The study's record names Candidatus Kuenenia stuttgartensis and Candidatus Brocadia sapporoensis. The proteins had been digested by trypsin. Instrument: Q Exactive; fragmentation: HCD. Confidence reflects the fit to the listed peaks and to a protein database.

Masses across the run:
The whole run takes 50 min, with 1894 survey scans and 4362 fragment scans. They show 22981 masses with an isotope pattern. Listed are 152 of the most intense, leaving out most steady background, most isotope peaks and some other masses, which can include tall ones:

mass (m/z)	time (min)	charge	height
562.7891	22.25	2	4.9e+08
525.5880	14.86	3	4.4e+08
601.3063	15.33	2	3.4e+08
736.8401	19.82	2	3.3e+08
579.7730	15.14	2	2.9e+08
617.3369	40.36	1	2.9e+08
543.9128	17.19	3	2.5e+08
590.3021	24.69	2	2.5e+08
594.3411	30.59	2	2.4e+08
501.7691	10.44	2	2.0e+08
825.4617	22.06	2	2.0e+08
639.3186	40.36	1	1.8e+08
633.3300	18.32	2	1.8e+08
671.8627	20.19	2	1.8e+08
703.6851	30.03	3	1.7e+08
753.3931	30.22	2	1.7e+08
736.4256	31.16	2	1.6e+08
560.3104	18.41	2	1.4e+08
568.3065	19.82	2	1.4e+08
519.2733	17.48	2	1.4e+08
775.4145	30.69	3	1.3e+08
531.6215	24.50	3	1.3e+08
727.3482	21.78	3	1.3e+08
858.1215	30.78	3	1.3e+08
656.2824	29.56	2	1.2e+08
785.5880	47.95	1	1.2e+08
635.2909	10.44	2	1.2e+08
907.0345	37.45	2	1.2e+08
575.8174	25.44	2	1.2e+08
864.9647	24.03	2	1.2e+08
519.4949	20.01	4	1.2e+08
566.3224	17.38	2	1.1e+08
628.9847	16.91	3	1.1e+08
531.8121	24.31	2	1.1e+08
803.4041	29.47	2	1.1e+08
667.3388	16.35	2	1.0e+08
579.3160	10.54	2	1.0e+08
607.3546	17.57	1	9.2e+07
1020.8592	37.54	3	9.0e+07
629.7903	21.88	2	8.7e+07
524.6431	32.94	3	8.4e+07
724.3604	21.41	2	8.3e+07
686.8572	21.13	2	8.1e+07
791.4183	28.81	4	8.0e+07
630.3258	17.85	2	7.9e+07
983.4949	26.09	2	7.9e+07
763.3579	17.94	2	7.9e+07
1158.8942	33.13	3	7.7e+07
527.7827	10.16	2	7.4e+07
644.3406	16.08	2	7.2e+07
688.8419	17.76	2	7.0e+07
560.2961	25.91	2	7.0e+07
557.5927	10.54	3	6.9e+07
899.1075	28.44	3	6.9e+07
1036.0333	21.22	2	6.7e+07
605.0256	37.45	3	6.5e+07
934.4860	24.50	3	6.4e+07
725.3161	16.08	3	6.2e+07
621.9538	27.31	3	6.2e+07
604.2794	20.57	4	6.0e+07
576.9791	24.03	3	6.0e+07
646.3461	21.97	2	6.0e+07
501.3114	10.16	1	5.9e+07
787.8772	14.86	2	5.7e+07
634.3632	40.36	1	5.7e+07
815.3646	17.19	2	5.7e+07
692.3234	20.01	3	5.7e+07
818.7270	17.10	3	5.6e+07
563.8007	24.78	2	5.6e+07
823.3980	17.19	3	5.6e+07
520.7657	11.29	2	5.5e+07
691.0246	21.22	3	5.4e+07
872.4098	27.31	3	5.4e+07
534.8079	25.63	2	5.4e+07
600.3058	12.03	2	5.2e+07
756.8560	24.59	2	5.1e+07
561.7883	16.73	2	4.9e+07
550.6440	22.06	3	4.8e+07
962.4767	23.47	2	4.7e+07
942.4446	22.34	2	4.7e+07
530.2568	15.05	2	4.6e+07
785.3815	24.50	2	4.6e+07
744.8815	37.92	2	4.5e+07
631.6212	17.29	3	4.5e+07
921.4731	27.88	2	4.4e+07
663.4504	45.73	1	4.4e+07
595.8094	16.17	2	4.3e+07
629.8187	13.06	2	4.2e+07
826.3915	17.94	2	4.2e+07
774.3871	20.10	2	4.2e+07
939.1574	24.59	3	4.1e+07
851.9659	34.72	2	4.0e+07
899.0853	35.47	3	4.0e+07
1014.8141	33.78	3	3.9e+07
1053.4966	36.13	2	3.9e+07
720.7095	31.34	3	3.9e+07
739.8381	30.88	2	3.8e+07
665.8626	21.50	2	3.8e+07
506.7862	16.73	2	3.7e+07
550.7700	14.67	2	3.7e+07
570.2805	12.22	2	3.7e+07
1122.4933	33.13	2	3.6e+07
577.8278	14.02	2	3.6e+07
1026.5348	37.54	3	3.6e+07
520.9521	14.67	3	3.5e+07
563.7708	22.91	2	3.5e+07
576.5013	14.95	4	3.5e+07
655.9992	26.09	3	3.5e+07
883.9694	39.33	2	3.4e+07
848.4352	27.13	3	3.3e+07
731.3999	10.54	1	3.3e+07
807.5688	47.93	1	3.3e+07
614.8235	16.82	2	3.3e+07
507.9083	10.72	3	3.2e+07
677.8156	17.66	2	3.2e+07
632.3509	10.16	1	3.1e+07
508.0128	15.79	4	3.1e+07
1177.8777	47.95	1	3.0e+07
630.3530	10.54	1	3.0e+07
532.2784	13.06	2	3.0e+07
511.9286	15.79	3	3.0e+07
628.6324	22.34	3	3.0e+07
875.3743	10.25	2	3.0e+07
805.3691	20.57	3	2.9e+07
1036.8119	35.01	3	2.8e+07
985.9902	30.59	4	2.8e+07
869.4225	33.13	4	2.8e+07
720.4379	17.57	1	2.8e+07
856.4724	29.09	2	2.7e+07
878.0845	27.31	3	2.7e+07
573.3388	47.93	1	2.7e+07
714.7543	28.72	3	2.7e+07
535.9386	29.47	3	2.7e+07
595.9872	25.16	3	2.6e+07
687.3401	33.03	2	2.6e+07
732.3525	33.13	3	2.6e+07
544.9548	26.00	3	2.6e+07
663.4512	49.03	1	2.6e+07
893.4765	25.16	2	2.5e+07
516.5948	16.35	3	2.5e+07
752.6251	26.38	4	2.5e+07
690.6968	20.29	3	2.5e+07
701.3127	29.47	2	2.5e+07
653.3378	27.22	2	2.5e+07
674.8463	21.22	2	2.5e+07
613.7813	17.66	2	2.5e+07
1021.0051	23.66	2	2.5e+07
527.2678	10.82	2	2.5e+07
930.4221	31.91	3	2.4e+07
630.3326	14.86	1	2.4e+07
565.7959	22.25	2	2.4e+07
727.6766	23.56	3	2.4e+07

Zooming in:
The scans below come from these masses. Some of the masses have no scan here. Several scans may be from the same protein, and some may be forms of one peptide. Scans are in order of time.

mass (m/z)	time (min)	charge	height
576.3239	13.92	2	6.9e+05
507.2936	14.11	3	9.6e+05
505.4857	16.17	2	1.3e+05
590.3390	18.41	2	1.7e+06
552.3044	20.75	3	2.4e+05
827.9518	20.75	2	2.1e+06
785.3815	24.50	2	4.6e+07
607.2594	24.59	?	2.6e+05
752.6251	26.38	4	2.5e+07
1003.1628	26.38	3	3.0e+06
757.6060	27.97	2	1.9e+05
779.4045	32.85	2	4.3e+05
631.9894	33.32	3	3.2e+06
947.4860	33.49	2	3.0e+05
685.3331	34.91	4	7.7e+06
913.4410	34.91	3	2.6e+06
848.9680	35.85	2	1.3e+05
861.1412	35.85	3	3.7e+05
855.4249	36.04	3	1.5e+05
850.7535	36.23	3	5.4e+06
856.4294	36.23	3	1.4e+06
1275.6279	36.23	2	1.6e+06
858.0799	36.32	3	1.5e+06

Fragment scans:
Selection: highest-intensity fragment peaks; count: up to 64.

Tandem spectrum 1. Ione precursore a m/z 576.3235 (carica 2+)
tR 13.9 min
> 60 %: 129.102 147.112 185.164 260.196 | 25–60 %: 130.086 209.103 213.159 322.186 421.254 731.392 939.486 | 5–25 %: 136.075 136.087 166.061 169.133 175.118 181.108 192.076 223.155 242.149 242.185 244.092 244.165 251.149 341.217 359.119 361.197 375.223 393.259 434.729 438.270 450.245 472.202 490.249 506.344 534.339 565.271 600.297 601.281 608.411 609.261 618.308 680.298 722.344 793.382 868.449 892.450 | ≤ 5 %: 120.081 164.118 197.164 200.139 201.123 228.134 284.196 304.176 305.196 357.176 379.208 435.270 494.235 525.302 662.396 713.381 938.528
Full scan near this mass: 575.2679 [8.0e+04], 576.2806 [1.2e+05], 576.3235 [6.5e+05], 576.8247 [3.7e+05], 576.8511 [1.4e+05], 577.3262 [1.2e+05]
Peptide call: VIAHLQDDLK 99%
Assigned peaks: 129.102 y1-H2O, 130.086 y1-NH3, 147.112 y1, 181.108 int. AH-CO, 185.164 a2, 209.103 int. AH, 213.159 b2, 223.155 int. HL-CO, 242.149 int. LQ, 242.185 y2-H2O, 244.092 int. QD, 251.149 int. HL, 260.196 y2, 284.196 b3, 322.186 int. IAH, 357.176 int. LQD, 359.119 int. QDD, 375.223 y3, 379.208 int. HLQ, 393.259 a4, 421.254 b4, 434.729 y7^2, 435.270 int. IAHL, 450.245 int. AHLQ, 472.202 int. LQDD, 490.249 y4, 494.235 int. HLQD, 506.344 a5, 534.339 b5, 600.297 y5-H2O, 601.281 y5-NH3, 618.308 y5, 662.396 b6, 713.381 y6-H2O, 731.392 y6, 868.449 y7, 892.450 b8, 939.486 y8

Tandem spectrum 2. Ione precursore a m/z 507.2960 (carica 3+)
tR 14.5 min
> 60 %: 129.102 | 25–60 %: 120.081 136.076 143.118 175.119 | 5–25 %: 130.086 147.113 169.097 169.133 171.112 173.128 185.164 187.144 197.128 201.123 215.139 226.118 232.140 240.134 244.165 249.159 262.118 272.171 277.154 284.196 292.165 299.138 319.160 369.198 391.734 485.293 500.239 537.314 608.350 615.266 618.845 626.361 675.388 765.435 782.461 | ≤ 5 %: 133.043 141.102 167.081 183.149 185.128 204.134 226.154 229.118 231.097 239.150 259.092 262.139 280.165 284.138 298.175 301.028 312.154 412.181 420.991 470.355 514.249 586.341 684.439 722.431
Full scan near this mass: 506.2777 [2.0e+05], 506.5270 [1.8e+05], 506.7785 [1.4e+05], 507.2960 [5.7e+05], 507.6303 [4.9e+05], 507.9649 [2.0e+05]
Peptide call: GIIYYKPVTPGRR 99%
Assigned peaks: 136.076 Imm-Y, 143.118 a2, 171.112 b2, 175.119 y1, 280.165 int. PVT-H2O, 284.196 b3, 298.175 int. PVT, 391.734 y7^2, 485.293 y4, 537.314 y9^2, 586.341 y5, 608.350 int. PVTPGR, 618.845 y10^2, 675.388 y11^2, 765.435 y7-NH3, 782.461 y7

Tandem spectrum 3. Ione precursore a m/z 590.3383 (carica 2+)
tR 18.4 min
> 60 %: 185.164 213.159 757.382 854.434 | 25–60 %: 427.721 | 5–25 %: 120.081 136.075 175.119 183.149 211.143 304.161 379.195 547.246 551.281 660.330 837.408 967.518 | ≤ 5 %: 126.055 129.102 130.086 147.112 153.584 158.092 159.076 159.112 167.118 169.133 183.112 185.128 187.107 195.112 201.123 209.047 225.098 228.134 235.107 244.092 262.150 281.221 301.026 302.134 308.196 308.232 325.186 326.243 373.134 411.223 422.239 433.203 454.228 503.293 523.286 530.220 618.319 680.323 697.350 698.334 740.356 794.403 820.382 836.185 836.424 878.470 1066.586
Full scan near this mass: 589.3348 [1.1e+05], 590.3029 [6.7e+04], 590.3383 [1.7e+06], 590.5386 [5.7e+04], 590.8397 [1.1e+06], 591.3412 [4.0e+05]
Peptide call: IVIPPLNEER 99%
Assigned peaks: 158.092 y1-NH3, 167.118 int. PP-CO, 175.119 y1, 183.149 int. IP-CO, 185.164 a2, 195.112 int. PP, 211.143 int. IP, 213.159 b2, 228.134 int. LN, 244.092 int. NE, 304.161 y2, 308.196 int. IPP, 308.232 b3-H2O, 325.186 int. PLN, 326.243 b3, 373.134 int. NEE, 379.195 y6^2, 422.239 int. PPLN, 427.721 y7^2, 433.203 y3, 454.228 int. PLNE, 530.220 y4-NH3, 547.246 y4, 551.281 int. PPLNE, 660.330 y5, 680.323 int. PPLNEE, 740.356 y6-NH3, 757.382 y6, 836.424 y7-H2O, 837.408 y7-NH3, 854.434 y7, 967.518 y8, 1066.586 y9

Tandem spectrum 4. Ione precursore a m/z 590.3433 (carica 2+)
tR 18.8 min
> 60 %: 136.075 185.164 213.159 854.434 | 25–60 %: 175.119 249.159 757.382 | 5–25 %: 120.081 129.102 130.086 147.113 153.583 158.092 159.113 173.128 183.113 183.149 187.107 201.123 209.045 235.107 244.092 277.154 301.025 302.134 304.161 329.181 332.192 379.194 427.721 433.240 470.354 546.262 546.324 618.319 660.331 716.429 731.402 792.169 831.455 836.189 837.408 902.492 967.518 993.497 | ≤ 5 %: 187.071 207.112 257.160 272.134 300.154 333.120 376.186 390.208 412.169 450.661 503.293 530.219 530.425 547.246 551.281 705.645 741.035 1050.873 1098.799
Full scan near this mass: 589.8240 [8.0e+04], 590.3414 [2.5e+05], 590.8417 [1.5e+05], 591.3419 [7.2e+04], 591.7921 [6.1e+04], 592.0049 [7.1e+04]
Same precursor as scan 3 and at about the same time. Shared peaks include scan 3's y2, y4, y5, y6, y6^2, y7, y7^2 and y8.
Peptide call: IVIPPLNEER 90%
Assigned peaks: 158.092 y1-NH3, 175.119 y1, 185.164 a2, 213.159 b2, 244.092 int. NE, 304.161 y2, 379.194 y6^2, 427.721 y7^2, 530.219 y4-NH3, 547.246 y4, 551.281 int. PPLNE, 660.331 y5, 757.382 y6, 837.408 y7-NH3, 854.434 y7, 967.518 y8

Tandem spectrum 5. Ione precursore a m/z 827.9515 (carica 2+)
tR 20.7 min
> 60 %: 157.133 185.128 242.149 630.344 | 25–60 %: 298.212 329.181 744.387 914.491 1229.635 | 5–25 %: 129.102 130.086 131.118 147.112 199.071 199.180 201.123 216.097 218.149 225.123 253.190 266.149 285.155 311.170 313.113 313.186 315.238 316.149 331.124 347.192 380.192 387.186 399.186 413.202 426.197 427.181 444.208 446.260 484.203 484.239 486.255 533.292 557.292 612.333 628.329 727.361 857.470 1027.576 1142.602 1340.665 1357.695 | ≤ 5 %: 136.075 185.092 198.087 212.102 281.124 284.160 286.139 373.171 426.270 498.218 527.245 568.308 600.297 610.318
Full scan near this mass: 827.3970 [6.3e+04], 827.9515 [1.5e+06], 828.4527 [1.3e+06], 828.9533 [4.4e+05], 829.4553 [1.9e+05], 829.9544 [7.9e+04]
Peptide call: AIIQSDIGLNPSVEAK 99%
Assigned peaks: 129.102 y1-H2O, 130.086 y1-NH3, 147.112 y1, 157.133 a2, 185.092 int. PS, 185.128 b2, 198.087 int. QS-H2O, 201.123 y2-NH3, 212.102 int. NP, 216.097 int. QS, 218.149 y2, 242.149 int. IQ, 266.149 int. PSV-H2O, 284.160 int. PSV, 285.155 int. GLN, 286.139 int. DIG, 298.212 b3, 313.113 int. QSD-H2O, 316.149 int. SDI, 329.181 y3-H2O, 331.124 int. QSD, 347.192 y3, 373.171 int. SDIG, 387.186 int. SVEA, 413.202 int. PSVE, 426.270 b4, 444.208 int. IQSD, 446.260 y4, 484.239 int. PSVEA, 533.292 y5, 610.318 b6-H2O, 612.333 y6-H2O, 628.329 b6, 630.344 y6, 727.361 y7-NH3, 744.387 y7, 857.470 y8, 914.491 y9, 1027.576 y10, 1142.602 y11, 1229.635 y12, 1340.665 y13-NH3, 1357.695 y13

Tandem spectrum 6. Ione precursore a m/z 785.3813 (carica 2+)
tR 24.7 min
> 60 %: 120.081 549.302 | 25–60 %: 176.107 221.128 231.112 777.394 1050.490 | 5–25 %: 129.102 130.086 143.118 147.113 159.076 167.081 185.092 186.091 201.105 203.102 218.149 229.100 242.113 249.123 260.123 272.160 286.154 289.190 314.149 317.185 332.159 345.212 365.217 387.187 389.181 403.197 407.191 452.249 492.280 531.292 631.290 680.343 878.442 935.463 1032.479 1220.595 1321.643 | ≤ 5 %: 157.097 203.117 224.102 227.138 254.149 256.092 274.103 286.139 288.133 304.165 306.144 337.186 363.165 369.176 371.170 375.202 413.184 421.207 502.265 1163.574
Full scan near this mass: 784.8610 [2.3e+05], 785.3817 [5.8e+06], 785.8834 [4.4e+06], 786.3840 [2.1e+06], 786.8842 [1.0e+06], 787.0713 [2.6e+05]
Peptide call: FTTGLN(deam)GTPMPSFAK 99%
Assigned peaks: 120.081 Imm-F, 129.102 y1-H2O, 130.086 y1-NH3, 147.113 y1, 157.097 int. PS-CO, 159.076 int. TG, 167.081 int. PS-H2O, 185.092 int. PS, 201.105 int. PM-CO, 203.102 int. TT, 218.149 y2, 221.128 a2, 229.100 int. PM, 231.112 b2-H2O, 242.113 int. TTG-H2O, 249.123 b2, 254.149 int. TGL-H2O, 256.092 int. N(deam)GT-H2O, 260.123 int. TTG, 272.160 int. TGL, 274.103 int. N(deam)GT, 286.139 int. GLN(deam), 288.133 int. SFA-H2O, 306.144 int. SFA, 332.159 b3-H2O, 365.217 y3, 387.187 int. TGLN(deam), 389.181 b4-H2O, 403.197 int. PSFA, 407.191 b4, 413.184 int. PMPS, 452.249 y4, 502.265 b5-H2O, 531.292 y5-H2O, 549.302 y5, 631.290 int. PMPSFA, 680.343 y6, 777.394 y7, 878.442 y8, 935.463 y9, 1032.479 y10-H2O, 1050.490 y10, 1163.574 y11, 1220.595 y12, 1321.643 y13

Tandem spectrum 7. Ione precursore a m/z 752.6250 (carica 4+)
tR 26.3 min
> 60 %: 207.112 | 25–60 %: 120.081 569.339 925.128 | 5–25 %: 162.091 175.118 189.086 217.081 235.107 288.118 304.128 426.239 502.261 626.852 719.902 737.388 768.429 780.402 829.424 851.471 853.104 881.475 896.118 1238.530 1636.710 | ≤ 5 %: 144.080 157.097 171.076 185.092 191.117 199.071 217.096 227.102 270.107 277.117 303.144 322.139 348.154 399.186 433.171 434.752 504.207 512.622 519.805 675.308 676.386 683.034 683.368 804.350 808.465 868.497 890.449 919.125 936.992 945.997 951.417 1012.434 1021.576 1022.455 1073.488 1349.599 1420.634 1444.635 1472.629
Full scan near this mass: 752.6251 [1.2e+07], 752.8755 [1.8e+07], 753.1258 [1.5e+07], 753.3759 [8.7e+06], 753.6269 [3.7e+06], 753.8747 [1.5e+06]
Peptide call: SFSEAFEYREPEPSVDVGLPLRPTER 99%
Assigned peaks: 120.081 Imm-F, 157.097 int. VG, 175.118 y1, 185.092 int. PS, 189.086 int. SE-CO, 199.071 int. SE-H2O, 207.112 a2, 217.081 int. SE, 217.096 b2-H2O, 227.102 int. EP, 235.107 b2, 270.107 int. SEA-H2O, 277.117 int. FE, 288.118 int. SEA, 304.128 b3-H2O, 322.139 b3, 348.154 int. EAF, 399.186 int. PSVD, 426.239 y7-NH3^2, 433.171 b4-H2O, 434.752 y7^2, 502.261 y4, 504.207 b5-H2O, 512.622 y14^3, 519.805 y9^2, 569.339 y10^2, 626.852 y11^2, 676.386 y12^2, 683.034 y18^3, 683.368 y18^3 isotope, 719.902 y13^2, 737.388 y19^3, 768.429 y14^2, 780.402 y20^3, 829.424 y21^3, 851.471 y7-NH3, 853.104 y22^3, 868.497 y7, 881.475 y16^2, 896.118 y23^3, 925.128 y24^3, 936.992 y17-H2O^2, 945.997 y17^2, 1021.576 y9-NH3, 1444.635 a12, 1472.629 b12

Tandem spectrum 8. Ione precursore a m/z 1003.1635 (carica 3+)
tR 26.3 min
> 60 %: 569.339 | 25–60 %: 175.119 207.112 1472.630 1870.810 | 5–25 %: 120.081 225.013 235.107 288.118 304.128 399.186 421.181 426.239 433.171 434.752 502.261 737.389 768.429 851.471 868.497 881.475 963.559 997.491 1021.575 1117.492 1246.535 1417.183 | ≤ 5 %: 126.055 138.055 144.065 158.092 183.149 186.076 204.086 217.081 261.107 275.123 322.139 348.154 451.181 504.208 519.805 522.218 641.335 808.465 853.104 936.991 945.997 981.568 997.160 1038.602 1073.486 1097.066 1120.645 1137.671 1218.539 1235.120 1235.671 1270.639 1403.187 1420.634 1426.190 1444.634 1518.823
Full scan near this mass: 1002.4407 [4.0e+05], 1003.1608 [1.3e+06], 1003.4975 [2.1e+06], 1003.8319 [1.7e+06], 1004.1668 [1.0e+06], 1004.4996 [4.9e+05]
The same neutral mass as scan 7, in a different charge state and at about the same time. Shared peaks include that scan's y4, y7, y7^2, y9^2, y10^2, y14^2, y16^2 and y17^2.
Peptide call: SFSEAFEYREPEPSVDVGLPLRPTER 99%
Assigned peaks: 120.081 Imm-F, 158.092 y1-NH3, 175.119 y1, 207.112 a2, 217.081 int. SE, 235.107 b2, 288.118 int. SEA, 304.128 b3-H2O, 322.139 b3, 348.154 int. EAF, 399.186 int. PSVD, 426.239 y7-NH3^2, 433.171 b4-H2O, 434.752 y7^2, 451.181 b4, 502.261 y4, 504.208 b5-H2O, 519.805 y9^2, 522.218 b5, 569.339 y10^2, 641.335 y5-NH3, 768.429 y14^2, 851.471 y7-NH3, 868.497 y7, 881.475 y16^2, 936.991 y17-H2O^2, 945.997 y17^2, 997.160 precursor-H2O^3, 997.491 precursor-NH3^3, 1021.575 y9-NH3, 1038.602 y9, 1097.066 y19-NH3^2, 1117.492 b9, 1120.645 y10-NH3, 1137.671 y10, 1218.539 a10, 1235.120 y21-NH3^2, 1235.671 y11-NH3, 1246.535 b10, 1270.639 y22-NH3^2, 1417.183 b25^2, 1444.634 a12, 1472.630 b12, 1518.823 y14-NH3, 1870.810 b16

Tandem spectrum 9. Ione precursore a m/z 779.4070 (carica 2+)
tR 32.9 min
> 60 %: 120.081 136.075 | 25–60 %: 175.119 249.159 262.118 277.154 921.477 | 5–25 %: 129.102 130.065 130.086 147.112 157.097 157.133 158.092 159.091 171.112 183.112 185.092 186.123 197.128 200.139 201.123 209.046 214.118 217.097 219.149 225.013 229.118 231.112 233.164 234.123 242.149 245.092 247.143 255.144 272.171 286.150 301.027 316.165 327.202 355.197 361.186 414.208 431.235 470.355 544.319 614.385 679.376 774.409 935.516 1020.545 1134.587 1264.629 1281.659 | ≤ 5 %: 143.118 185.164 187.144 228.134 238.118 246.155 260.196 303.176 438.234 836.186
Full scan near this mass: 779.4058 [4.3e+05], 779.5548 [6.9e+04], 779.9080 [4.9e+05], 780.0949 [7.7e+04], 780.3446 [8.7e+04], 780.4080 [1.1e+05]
Peptide call: YLFNVFTELQQR 99%
Assigned peaks: 120.081 Imm-F, 136.075 Imm-Y, 158.092 y1-NH3, 175.119 y1, 186.123 int. NV-CO, 214.118 int. NV, 219.149 int. VF-CO, 234.123 int. FN-CO, 242.149 int. LQ, 247.143 int. VF, 249.159 a2, 262.118 int. FN, 277.154 b2, 286.150 y2-NH3, 303.176 y2, 361.186 int. FNV, 414.208 y3-NH3, 431.235 y3, 544.319 y4, 774.409 y6, 921.477 y7, 1020.545 y8, 1134.587 y9, 1264.629 y10-NH3, 1281.659 y10

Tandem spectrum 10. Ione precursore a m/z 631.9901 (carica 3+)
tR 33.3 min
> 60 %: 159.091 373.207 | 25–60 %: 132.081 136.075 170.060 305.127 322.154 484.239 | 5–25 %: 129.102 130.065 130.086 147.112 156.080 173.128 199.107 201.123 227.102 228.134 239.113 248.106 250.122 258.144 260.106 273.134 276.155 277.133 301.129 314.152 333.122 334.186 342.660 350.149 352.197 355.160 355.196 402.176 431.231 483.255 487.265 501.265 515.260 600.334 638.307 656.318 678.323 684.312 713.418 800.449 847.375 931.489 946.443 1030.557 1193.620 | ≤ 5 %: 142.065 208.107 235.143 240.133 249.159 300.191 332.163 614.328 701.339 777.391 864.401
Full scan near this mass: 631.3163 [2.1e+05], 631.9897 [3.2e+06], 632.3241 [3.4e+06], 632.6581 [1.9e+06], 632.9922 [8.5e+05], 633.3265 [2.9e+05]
Peptide call: WYLTHYVMSLVQPEK 99%
Assigned peaks: 129.102 y1-H2O, 130.086 y1-NH3, 136.075 Imm-Y, 147.112 y1, 159.091 Imm-W, 173.128 int. SL-CO, 199.107 int. PE-CO, 201.123 int. SL, 227.102 int. PE, 228.134 int. VQ, 239.113 int. TH, 258.144 y2-H2O, 273.134 int. HY-CO, 276.155 y2, 300.191 int. SLV, 301.129 int. HY, 314.152 int. MSL-H2O, 322.154 a2, 332.163 int. MSL, 334.186 int. LTH-H2O, 350.149 b2, 352.197 int. LTH, 355.160 int. QPE, 355.196 y3-H2O, 373.207 y3, 402.176 int. THY, 431.231 int. VMSL, 483.255 y4-H2O, 484.239 y4-NH3, 501.265 y4, 515.260 int. YLTH, 600.334 y5, 701.339 b5, 713.418 y6, 800.449 y7, 864.401 b6, 931.489 y8, 1030.557 y9, 1193.620 y10

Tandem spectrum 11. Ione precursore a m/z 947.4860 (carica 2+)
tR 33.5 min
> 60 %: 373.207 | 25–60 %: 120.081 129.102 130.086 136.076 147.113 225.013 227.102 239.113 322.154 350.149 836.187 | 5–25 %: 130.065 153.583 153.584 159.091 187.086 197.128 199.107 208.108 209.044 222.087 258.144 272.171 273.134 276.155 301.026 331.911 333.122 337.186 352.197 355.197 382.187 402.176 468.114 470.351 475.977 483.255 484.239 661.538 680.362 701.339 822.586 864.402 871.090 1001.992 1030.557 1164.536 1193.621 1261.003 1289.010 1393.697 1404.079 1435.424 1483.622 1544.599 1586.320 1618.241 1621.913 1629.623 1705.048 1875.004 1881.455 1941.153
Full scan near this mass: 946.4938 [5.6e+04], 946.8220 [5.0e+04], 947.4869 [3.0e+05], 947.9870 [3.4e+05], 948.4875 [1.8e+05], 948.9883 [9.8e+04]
Same neutral mass as scan 10, in a different charge state and at about the same time. Shared peaks include scan 10's b2, b5, b6, y1, y2, y3, y9 and y10.
Peptide call: WYLTHYVMSLVQPEK 90%
Assigned peaks: 129.102 y1-H2O, 130.086 y1-NH3, 136.076 Imm-Y, 147.113 y1, 159.091 Imm-W, 258.144 y2-H2O, 276.155 y2, 322.154 a2, 350.149 b2, 352.197 int. LTH, 355.197 y3-H2O, 373.207 y3, 402.176 int. THY, 483.255 y4-H2O, 484.239 y4-NH3, 701.339 b5, 864.402 b6, 1030.557 y9, 1193.621 y10, 1393.697 b11

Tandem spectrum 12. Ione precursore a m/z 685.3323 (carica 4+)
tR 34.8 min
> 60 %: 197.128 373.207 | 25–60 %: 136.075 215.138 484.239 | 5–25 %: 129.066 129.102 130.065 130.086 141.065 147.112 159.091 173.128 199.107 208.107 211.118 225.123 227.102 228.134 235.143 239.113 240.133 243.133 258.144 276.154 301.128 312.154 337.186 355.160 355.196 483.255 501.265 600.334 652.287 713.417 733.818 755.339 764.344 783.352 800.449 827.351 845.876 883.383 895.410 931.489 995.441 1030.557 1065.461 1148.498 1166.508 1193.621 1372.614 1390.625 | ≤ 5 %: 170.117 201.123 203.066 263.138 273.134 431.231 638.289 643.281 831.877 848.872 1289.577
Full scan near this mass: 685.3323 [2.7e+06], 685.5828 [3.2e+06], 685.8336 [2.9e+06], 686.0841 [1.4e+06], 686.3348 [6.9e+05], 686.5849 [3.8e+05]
Compared with scan 11, this peptide measures about 844.34 Da heavier. The peaks in common include that scan's y1, y2, y3, y9 and y10.
Peptide call: ELSDDERWYLTHYVMSLVQPEK 99%
Assigned peaks: 129.102 y1-H2O, 130.086 y1-NH3, 136.075 Imm-Y, 147.112 y1, 159.091 Imm-W, 173.128 int. LS-CO, 199.107 int. PE-CO, 201.123 int. LS, 203.066 int. SD, 211.118 int. TH-CO, 215.138 a2, 225.123 b2-H2O, 227.102 int. PE, 228.134 int. VQ, 235.143 int. YV-CO, 239.113 int. TH, 243.133 b2, 258.144 y2-H2O, 263.138 int. YV, 273.134 int. HY-CO, 276.154 y2, 301.128 int. HY, 312.154 b3-H2O, 355.160 int. QPE, 355.196 y3-H2O, 373.207 y3, 431.231 int. VMSL, 483.255 y4-H2O, 484.239 y4-NH3, 501.265 y4, 600.334 y5, 713.417 y6, 764.344 b12-H2O^2, 800.449 y7, 827.351 b7-H2O, 845.876 b13-H2O^2, 895.410 b14-H2O^2, 931.489 y8, 1030.557 y9, 1193.621 y10, 1289.577 b10-H2O, 1390.625 b11-H2O

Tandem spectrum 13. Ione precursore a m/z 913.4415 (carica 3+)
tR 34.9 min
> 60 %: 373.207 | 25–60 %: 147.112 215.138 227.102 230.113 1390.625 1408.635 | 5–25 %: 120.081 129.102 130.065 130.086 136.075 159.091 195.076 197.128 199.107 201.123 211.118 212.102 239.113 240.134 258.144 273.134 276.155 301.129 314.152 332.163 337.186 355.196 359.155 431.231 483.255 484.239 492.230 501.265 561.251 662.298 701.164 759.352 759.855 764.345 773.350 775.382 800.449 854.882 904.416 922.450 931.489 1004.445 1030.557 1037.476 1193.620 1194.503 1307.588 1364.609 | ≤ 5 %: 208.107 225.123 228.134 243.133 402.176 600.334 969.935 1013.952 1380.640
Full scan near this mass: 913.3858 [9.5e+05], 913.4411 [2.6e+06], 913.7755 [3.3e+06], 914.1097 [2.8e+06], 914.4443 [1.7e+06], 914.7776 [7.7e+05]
Same neutral mass as scan 12, in a different charge state and at about the same time. Recurring here: that scan's y2, y3, y4, y5, y7, y8, y9 and y10.
Peptide call: ELSDDERWYLTHYVMSLVQPEK 99%
Assigned peaks: 129.102 y1-H2O, 130.086 y1-NH3, 136.075 Imm-Y, 147.112 y1, 159.091 Imm-W, 199.107 int. PE-CO, 201.123 int. LS, 211.118 int. TH-CO, 215.138 a2, 225.123 b2-H2O, 227.102 int. PE, 228.134 int. VQ, 239.113 int. TH, 243.133 b2, 258.144 y2-H2O, 273.134 int. HY-CO, 276.155 y2, 301.129 int. HY, 314.152 int. MSL-H2O, 332.163 int. MSL, 355.196 y3-H2O, 373.207 y3, 402.176 int. THY, 431.231 int. VMSL, 483.255 y4-H2O, 484.239 y4-NH3, 501.265 y4, 600.334 y5, 764.345 b12-H2O^2, 773.350 b12^2, 800.449 y7, 854.882 b13^2, 904.416 b14^2, 931.489 y8, 969.935 b15^2, 1004.445 b16-H2O^2, 1030.557 y9, 1193.620 y10, 1194.503 b9, 1307.588 b10, 1380.640 a11, 1390.625 b11-H2O, 1408.635 b11

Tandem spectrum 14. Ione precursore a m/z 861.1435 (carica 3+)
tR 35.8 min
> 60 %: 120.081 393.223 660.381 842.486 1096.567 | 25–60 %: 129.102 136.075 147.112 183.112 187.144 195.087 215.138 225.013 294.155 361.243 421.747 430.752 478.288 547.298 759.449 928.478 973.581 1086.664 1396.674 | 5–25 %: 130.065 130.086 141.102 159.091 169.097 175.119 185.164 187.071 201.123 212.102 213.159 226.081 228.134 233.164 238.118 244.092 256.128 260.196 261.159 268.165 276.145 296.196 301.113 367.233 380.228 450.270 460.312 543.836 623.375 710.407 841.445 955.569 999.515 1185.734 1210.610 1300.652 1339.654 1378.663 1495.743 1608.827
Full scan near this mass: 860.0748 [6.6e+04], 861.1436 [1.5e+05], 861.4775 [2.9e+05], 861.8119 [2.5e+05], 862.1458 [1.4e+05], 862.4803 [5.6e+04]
Peptide call: HGVVPGLVTILVGENPASMSYVTLK 90%
Assigned peaks: 129.102 y1-H2O, 130.086 y1-NH3, 136.075 Imm-Y, 141.102 int. PA-CO, 147.112 y1, 169.097 int. PA, 183.112 int. VT-H2O, 185.164 int. LV-CO, 187.071 int. GE, 187.144 int. TI-CO, 195.087 b2, 201.123 int. VT, 212.102 int. NP, 213.159 int. LV, 215.138 int. TI, 226.081 int. EN-H2O, 238.118 int. PAS-H2O, 244.092 int. EN, 256.128 int. PAS, 260.196 y2, 268.165 int. PGL, 276.145 b3-H2O, 294.155 b3, 296.196 int. VVP, 301.113 int. GEN, 361.243 y3, 367.233 int. VPGL, 380.228 b8^2, 393.223 b4, 421.747 b9-H2O^2, 430.752 b9^2, 460.312 y4, 478.288 b10-H2O^2, 543.836 b11^2, 547.298 b6, 623.375 y5, 660.381 b7, 710.407 y6, 759.449 b8, 841.445 y7, 842.486 b9-H2O, 928.478 y8, 955.569 b10-H2O, 973.581 b10, 999.515 y9, 1086.664 b11, 1096.567 y10, 1185.734 b12, 1210.610 y11, 1339.654 y12, 1378.663 y13-H2O, 1396.674 y13, 1495.743 y14, 1608.827 y15

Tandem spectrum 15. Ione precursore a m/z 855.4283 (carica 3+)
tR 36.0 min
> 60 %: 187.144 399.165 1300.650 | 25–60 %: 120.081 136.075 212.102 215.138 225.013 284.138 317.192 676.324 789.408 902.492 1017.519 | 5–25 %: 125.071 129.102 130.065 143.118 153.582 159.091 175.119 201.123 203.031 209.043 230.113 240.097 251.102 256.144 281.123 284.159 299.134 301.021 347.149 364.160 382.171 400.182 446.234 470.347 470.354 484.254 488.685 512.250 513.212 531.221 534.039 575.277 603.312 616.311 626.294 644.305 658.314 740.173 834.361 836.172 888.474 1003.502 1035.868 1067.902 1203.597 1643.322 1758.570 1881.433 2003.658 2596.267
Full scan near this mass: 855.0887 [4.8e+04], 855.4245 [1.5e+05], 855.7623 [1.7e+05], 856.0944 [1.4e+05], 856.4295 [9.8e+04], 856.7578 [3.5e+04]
Peptide call: TISYGVPNSTMIPWDILTEE(me)QR 20%; else TISYGVPNSTMIPWDILTEEQR(me) 10%
The fragments leave the site open.
Assigned peaks for the leading candidate: 136.075 Imm-Y, 159.091 Imm-W, 175.119 y1, 187.144 a2, 215.138 b2, 281.123 int. PNS-H2O, 284.159 b3-H2O, 299.134 int. PNS, 399.165 int. PWD, 400.182 int. PNST, 446.234 y3, 512.250 int. IPWD, 531.221 int. PNSTM, 575.277 y4, 603.312 b6-H2O, 644.305 int. PNSTMI, 658.314 y5-H2O, 676.324 y5, 789.408 y6, 902.492 y7, 1017.519 y8, 1203.597 y9, 1300.650 y10

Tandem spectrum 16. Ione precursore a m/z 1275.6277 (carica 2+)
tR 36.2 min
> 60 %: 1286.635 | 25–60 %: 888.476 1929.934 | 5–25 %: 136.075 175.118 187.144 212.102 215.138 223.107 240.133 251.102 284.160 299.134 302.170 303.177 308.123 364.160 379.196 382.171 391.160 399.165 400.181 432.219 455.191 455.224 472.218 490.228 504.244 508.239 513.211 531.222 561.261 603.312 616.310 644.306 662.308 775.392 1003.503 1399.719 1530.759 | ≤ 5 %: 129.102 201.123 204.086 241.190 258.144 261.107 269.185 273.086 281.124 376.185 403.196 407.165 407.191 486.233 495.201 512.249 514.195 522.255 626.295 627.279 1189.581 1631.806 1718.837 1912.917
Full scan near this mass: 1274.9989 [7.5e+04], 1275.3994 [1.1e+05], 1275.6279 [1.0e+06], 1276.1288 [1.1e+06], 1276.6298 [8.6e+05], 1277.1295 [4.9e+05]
Peptide call: TISYGVPNSTMIPWDILTEEQR 99%
Assigned peaks: 136.075 Imm-Y, 175.118 y1, 187.144 a2, 201.123 int. IS, 212.102 int. PN, 215.138 b2, 223.107 int. SY-CO, 251.102 int. SY, 281.124 int. PNS-H2O, 284.160 b3-H2O, 299.134 int. PNS, 302.170 b3, 303.177 y2, 308.123 int. SYG, 399.165 int. PWD, 400.181 int. PNST, 407.191 int. SYGV, 432.219 y3, 504.244 b5-H2O, 512.249 int. IPWD, 522.255 b5, 531.222 int. PNSTM, 561.261 y4, 603.312 b6-H2O, 644.306 int. PNSTMI, 662.308 y5, 775.392 y6, 888.476 y7, 1003.503 y8, 1189.581 y9, 1286.635 y10, 1399.719 y11, 1530.759 y12, 1631.806 y13, 1718.837 y14, 1912.917 y16-NH3, 1929.934 y16

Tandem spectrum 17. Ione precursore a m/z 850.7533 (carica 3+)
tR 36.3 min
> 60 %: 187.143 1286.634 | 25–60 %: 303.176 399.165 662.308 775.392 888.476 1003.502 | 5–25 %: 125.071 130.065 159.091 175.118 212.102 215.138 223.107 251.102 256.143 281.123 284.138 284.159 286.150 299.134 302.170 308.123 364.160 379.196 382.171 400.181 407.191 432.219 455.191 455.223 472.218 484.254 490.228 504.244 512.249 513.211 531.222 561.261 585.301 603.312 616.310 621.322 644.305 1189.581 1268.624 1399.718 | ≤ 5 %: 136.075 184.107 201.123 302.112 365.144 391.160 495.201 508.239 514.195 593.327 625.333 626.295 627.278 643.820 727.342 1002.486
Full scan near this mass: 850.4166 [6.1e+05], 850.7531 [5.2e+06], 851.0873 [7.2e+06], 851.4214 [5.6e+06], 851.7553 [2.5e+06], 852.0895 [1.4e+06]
The same neutral mass as scan 16, at another charge and at about the same time. Shared peaks include scan 16's y4, y5, y6, y7, y8, y9, y10 and y11.
Peptide call: TISYGVPNSTMIPWDILTEEQR 99%
Assigned peaks: 136.075 Imm-Y, 159.091 Imm-W, 175.118 y1, 184.107 int. PN-CO, 187.143 a2, 201.123 int. IS, 212.102 int. PN, 215.138 b2, 223.107 int. SY-CO, 251.102 int. SY, 256.143 int. PW-CO, 281.123 int. PNS-H2O, 284.138 int. PW, 284.159 b3-H2O, 286.150 y2-NH3, 299.134 int. PNS, 302.112 int. WD, 302.170 b3, 303.176 y2, 308.123 int. SYG, 379.196 y6-H2O^2, 399.165 int. PWD, 400.181 int. PNST, 407.191 int. SYGV, 432.219 y3, 504.244 b5-H2O, 512.249 int. IPWD, 531.222 int. PNSTM, 561.261 y4, 593.327 a6, 603.312 b6-H2O, 621.322 b6, 625.333 int. PWDIL, 643.820 y10^2, 644.305 int. PNSTMI, 662.308 y5, 775.392 y6, 888.476 y7, 1002.486 b10-H2O, 1003.502 y8, 1189.581 y9, 1268.624 y10-H2O, 1286.634 y10, 1399.718 y11

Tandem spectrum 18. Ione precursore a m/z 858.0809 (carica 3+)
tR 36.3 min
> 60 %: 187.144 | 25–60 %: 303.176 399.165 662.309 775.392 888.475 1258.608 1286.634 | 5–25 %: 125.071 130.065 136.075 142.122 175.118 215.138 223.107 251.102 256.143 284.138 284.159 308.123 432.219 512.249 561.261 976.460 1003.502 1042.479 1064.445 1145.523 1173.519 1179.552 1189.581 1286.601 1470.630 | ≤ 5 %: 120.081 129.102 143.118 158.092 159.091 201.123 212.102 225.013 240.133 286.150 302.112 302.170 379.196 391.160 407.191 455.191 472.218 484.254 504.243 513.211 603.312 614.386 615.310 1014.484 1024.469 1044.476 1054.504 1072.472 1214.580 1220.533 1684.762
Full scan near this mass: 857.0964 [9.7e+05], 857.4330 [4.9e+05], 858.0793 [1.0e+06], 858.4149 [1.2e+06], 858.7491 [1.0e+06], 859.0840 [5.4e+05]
Peptide call: no peptide assigned

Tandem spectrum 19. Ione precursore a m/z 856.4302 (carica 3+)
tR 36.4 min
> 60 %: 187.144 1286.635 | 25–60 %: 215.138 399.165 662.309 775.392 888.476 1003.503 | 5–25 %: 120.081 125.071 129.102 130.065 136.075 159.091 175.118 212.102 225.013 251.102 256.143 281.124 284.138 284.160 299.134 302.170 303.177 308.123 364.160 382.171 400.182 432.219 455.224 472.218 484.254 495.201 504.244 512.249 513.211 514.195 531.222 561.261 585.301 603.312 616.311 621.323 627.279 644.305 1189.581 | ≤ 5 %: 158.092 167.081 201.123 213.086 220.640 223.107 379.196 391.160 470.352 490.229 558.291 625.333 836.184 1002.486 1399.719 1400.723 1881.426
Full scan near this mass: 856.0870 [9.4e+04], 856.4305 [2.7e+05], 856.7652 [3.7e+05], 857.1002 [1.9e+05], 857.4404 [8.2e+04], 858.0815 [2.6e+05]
Peptide call: TISYGVPNSTM(ox)IPWDILTEEQR as its M+1 isotope 90%
Assigned peaks: 136.075 Imm-Y, 158.092 y1-NH3, 159.091 Imm-W, 175.118 y1, 187.144 a2, 201.123 int. IS, 212.102 int. PN, 215.138 b2, 223.107 int. SY-CO, 251.102 int. SY, 256.143 int. PW-CO, 281.124 int. PNS-H2O, 284.138 int. PW, 284.160 b3-H2O, 299.134 int. PNS, 302.170 b3, 303.177 y2, 308.123 int. SYG, 379.196 y6-H2O^2, 399.165 int. PWD, 400.182 int. PNST, 432.219 y3, 504.244 b5-H2O, 512.249 int. IPWD, 561.261 y4, 603.312 b6-H2O, 621.323 b6, 625.333 int. PWDIL, 662.309 y5, 775.392 y6, 888.476 y7, 1002.486 b10-H2O, 1003.503 y8, 1189.581 y9, 1286.635 y10, 1399.719 y11, 1400.723 y11 isotope

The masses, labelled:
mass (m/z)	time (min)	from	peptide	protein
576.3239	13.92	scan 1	VIAHLQDDLK	rrf
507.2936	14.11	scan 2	GIIYYKPVTPGRR	rplB
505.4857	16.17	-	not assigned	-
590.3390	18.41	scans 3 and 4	IVIPPLNEER	rrf
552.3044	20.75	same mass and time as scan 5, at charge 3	AIIQSDIGLNPSVEAK	rrf
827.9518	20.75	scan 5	AIIQSDIGLNPSVEAK	rrf
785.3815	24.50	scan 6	FTTGLN(deam)GTPMPSFAK	C-type diheme-containing protein (Q1PVE1)
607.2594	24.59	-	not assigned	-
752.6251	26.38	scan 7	SFSEAFEYREPEPSVDVGLPLRPTER	C-type diheme-containing protein (Q1PVE1)
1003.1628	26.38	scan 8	SFSEAFEYREPEPSVDVGLPLRPTER	C-type diheme-containing protein (Q1PVE1)
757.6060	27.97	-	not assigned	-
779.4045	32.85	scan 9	YLFNVFTELQQR	Conserved hypopethical protein (Q1Q1P4)
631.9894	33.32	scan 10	WYLTHYVMSLVQPEK	C-type diheme-containing protein (Q1PVE1)
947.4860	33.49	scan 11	WYLTHYVMSLVQPEK	C-type diheme-containing protein (Q1PVE1)
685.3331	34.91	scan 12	ELSDDERWYLTHYVMSLVQPEK	C-type diheme-containing protein (Q1PVE1)
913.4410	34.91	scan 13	ELSDDERWYLTHYVMSLVQPEK	C-type diheme-containing protein (Q1PVE1)
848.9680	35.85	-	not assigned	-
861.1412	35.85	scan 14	HGVVPGLVTILVGENPASMSYVTLK	folD
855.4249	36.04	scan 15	TISYGVPNSTMIPWDILTEE(me)QR (only a guess)	C-type diheme-containing protein (Q1PVE1), if the peptide is right
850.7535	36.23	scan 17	TISYGVPNSTMIPWDILTEEQR	C-type diheme-containing protein (Q1PVE1)
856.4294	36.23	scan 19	TISYGVPNSTM(ox)IPWDILTEEQR as its M+1 isotope	C-type diheme-containing protein (Q1PVE1)
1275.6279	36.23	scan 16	TISYGVPNSTMIPWDILTEEQR	C-type diheme-containing protein (Q1PVE1)
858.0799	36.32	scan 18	not assigned	-

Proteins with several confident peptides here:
- Scans 1, 3, 4 and 5: 3 peptides of Ribosome-recycling factor (rrf, Q1Q2J2, Kuenenia stuttgartiensis). These scans cover residues 17-26, 82-97 and 101-110 of its 186 residues.
- Scans 6, 7, 8, 10, 11, 12, 13, 16, 17 and 19: 5 peptides of C-type diheme-containing protein (KsCSTR_49500, Q1PVE1, Kuenenia stuttgartiensis). These scans cover residues 102-123, 132-157 and 221-257 of its 260 residues. Scan 15 may belong here too.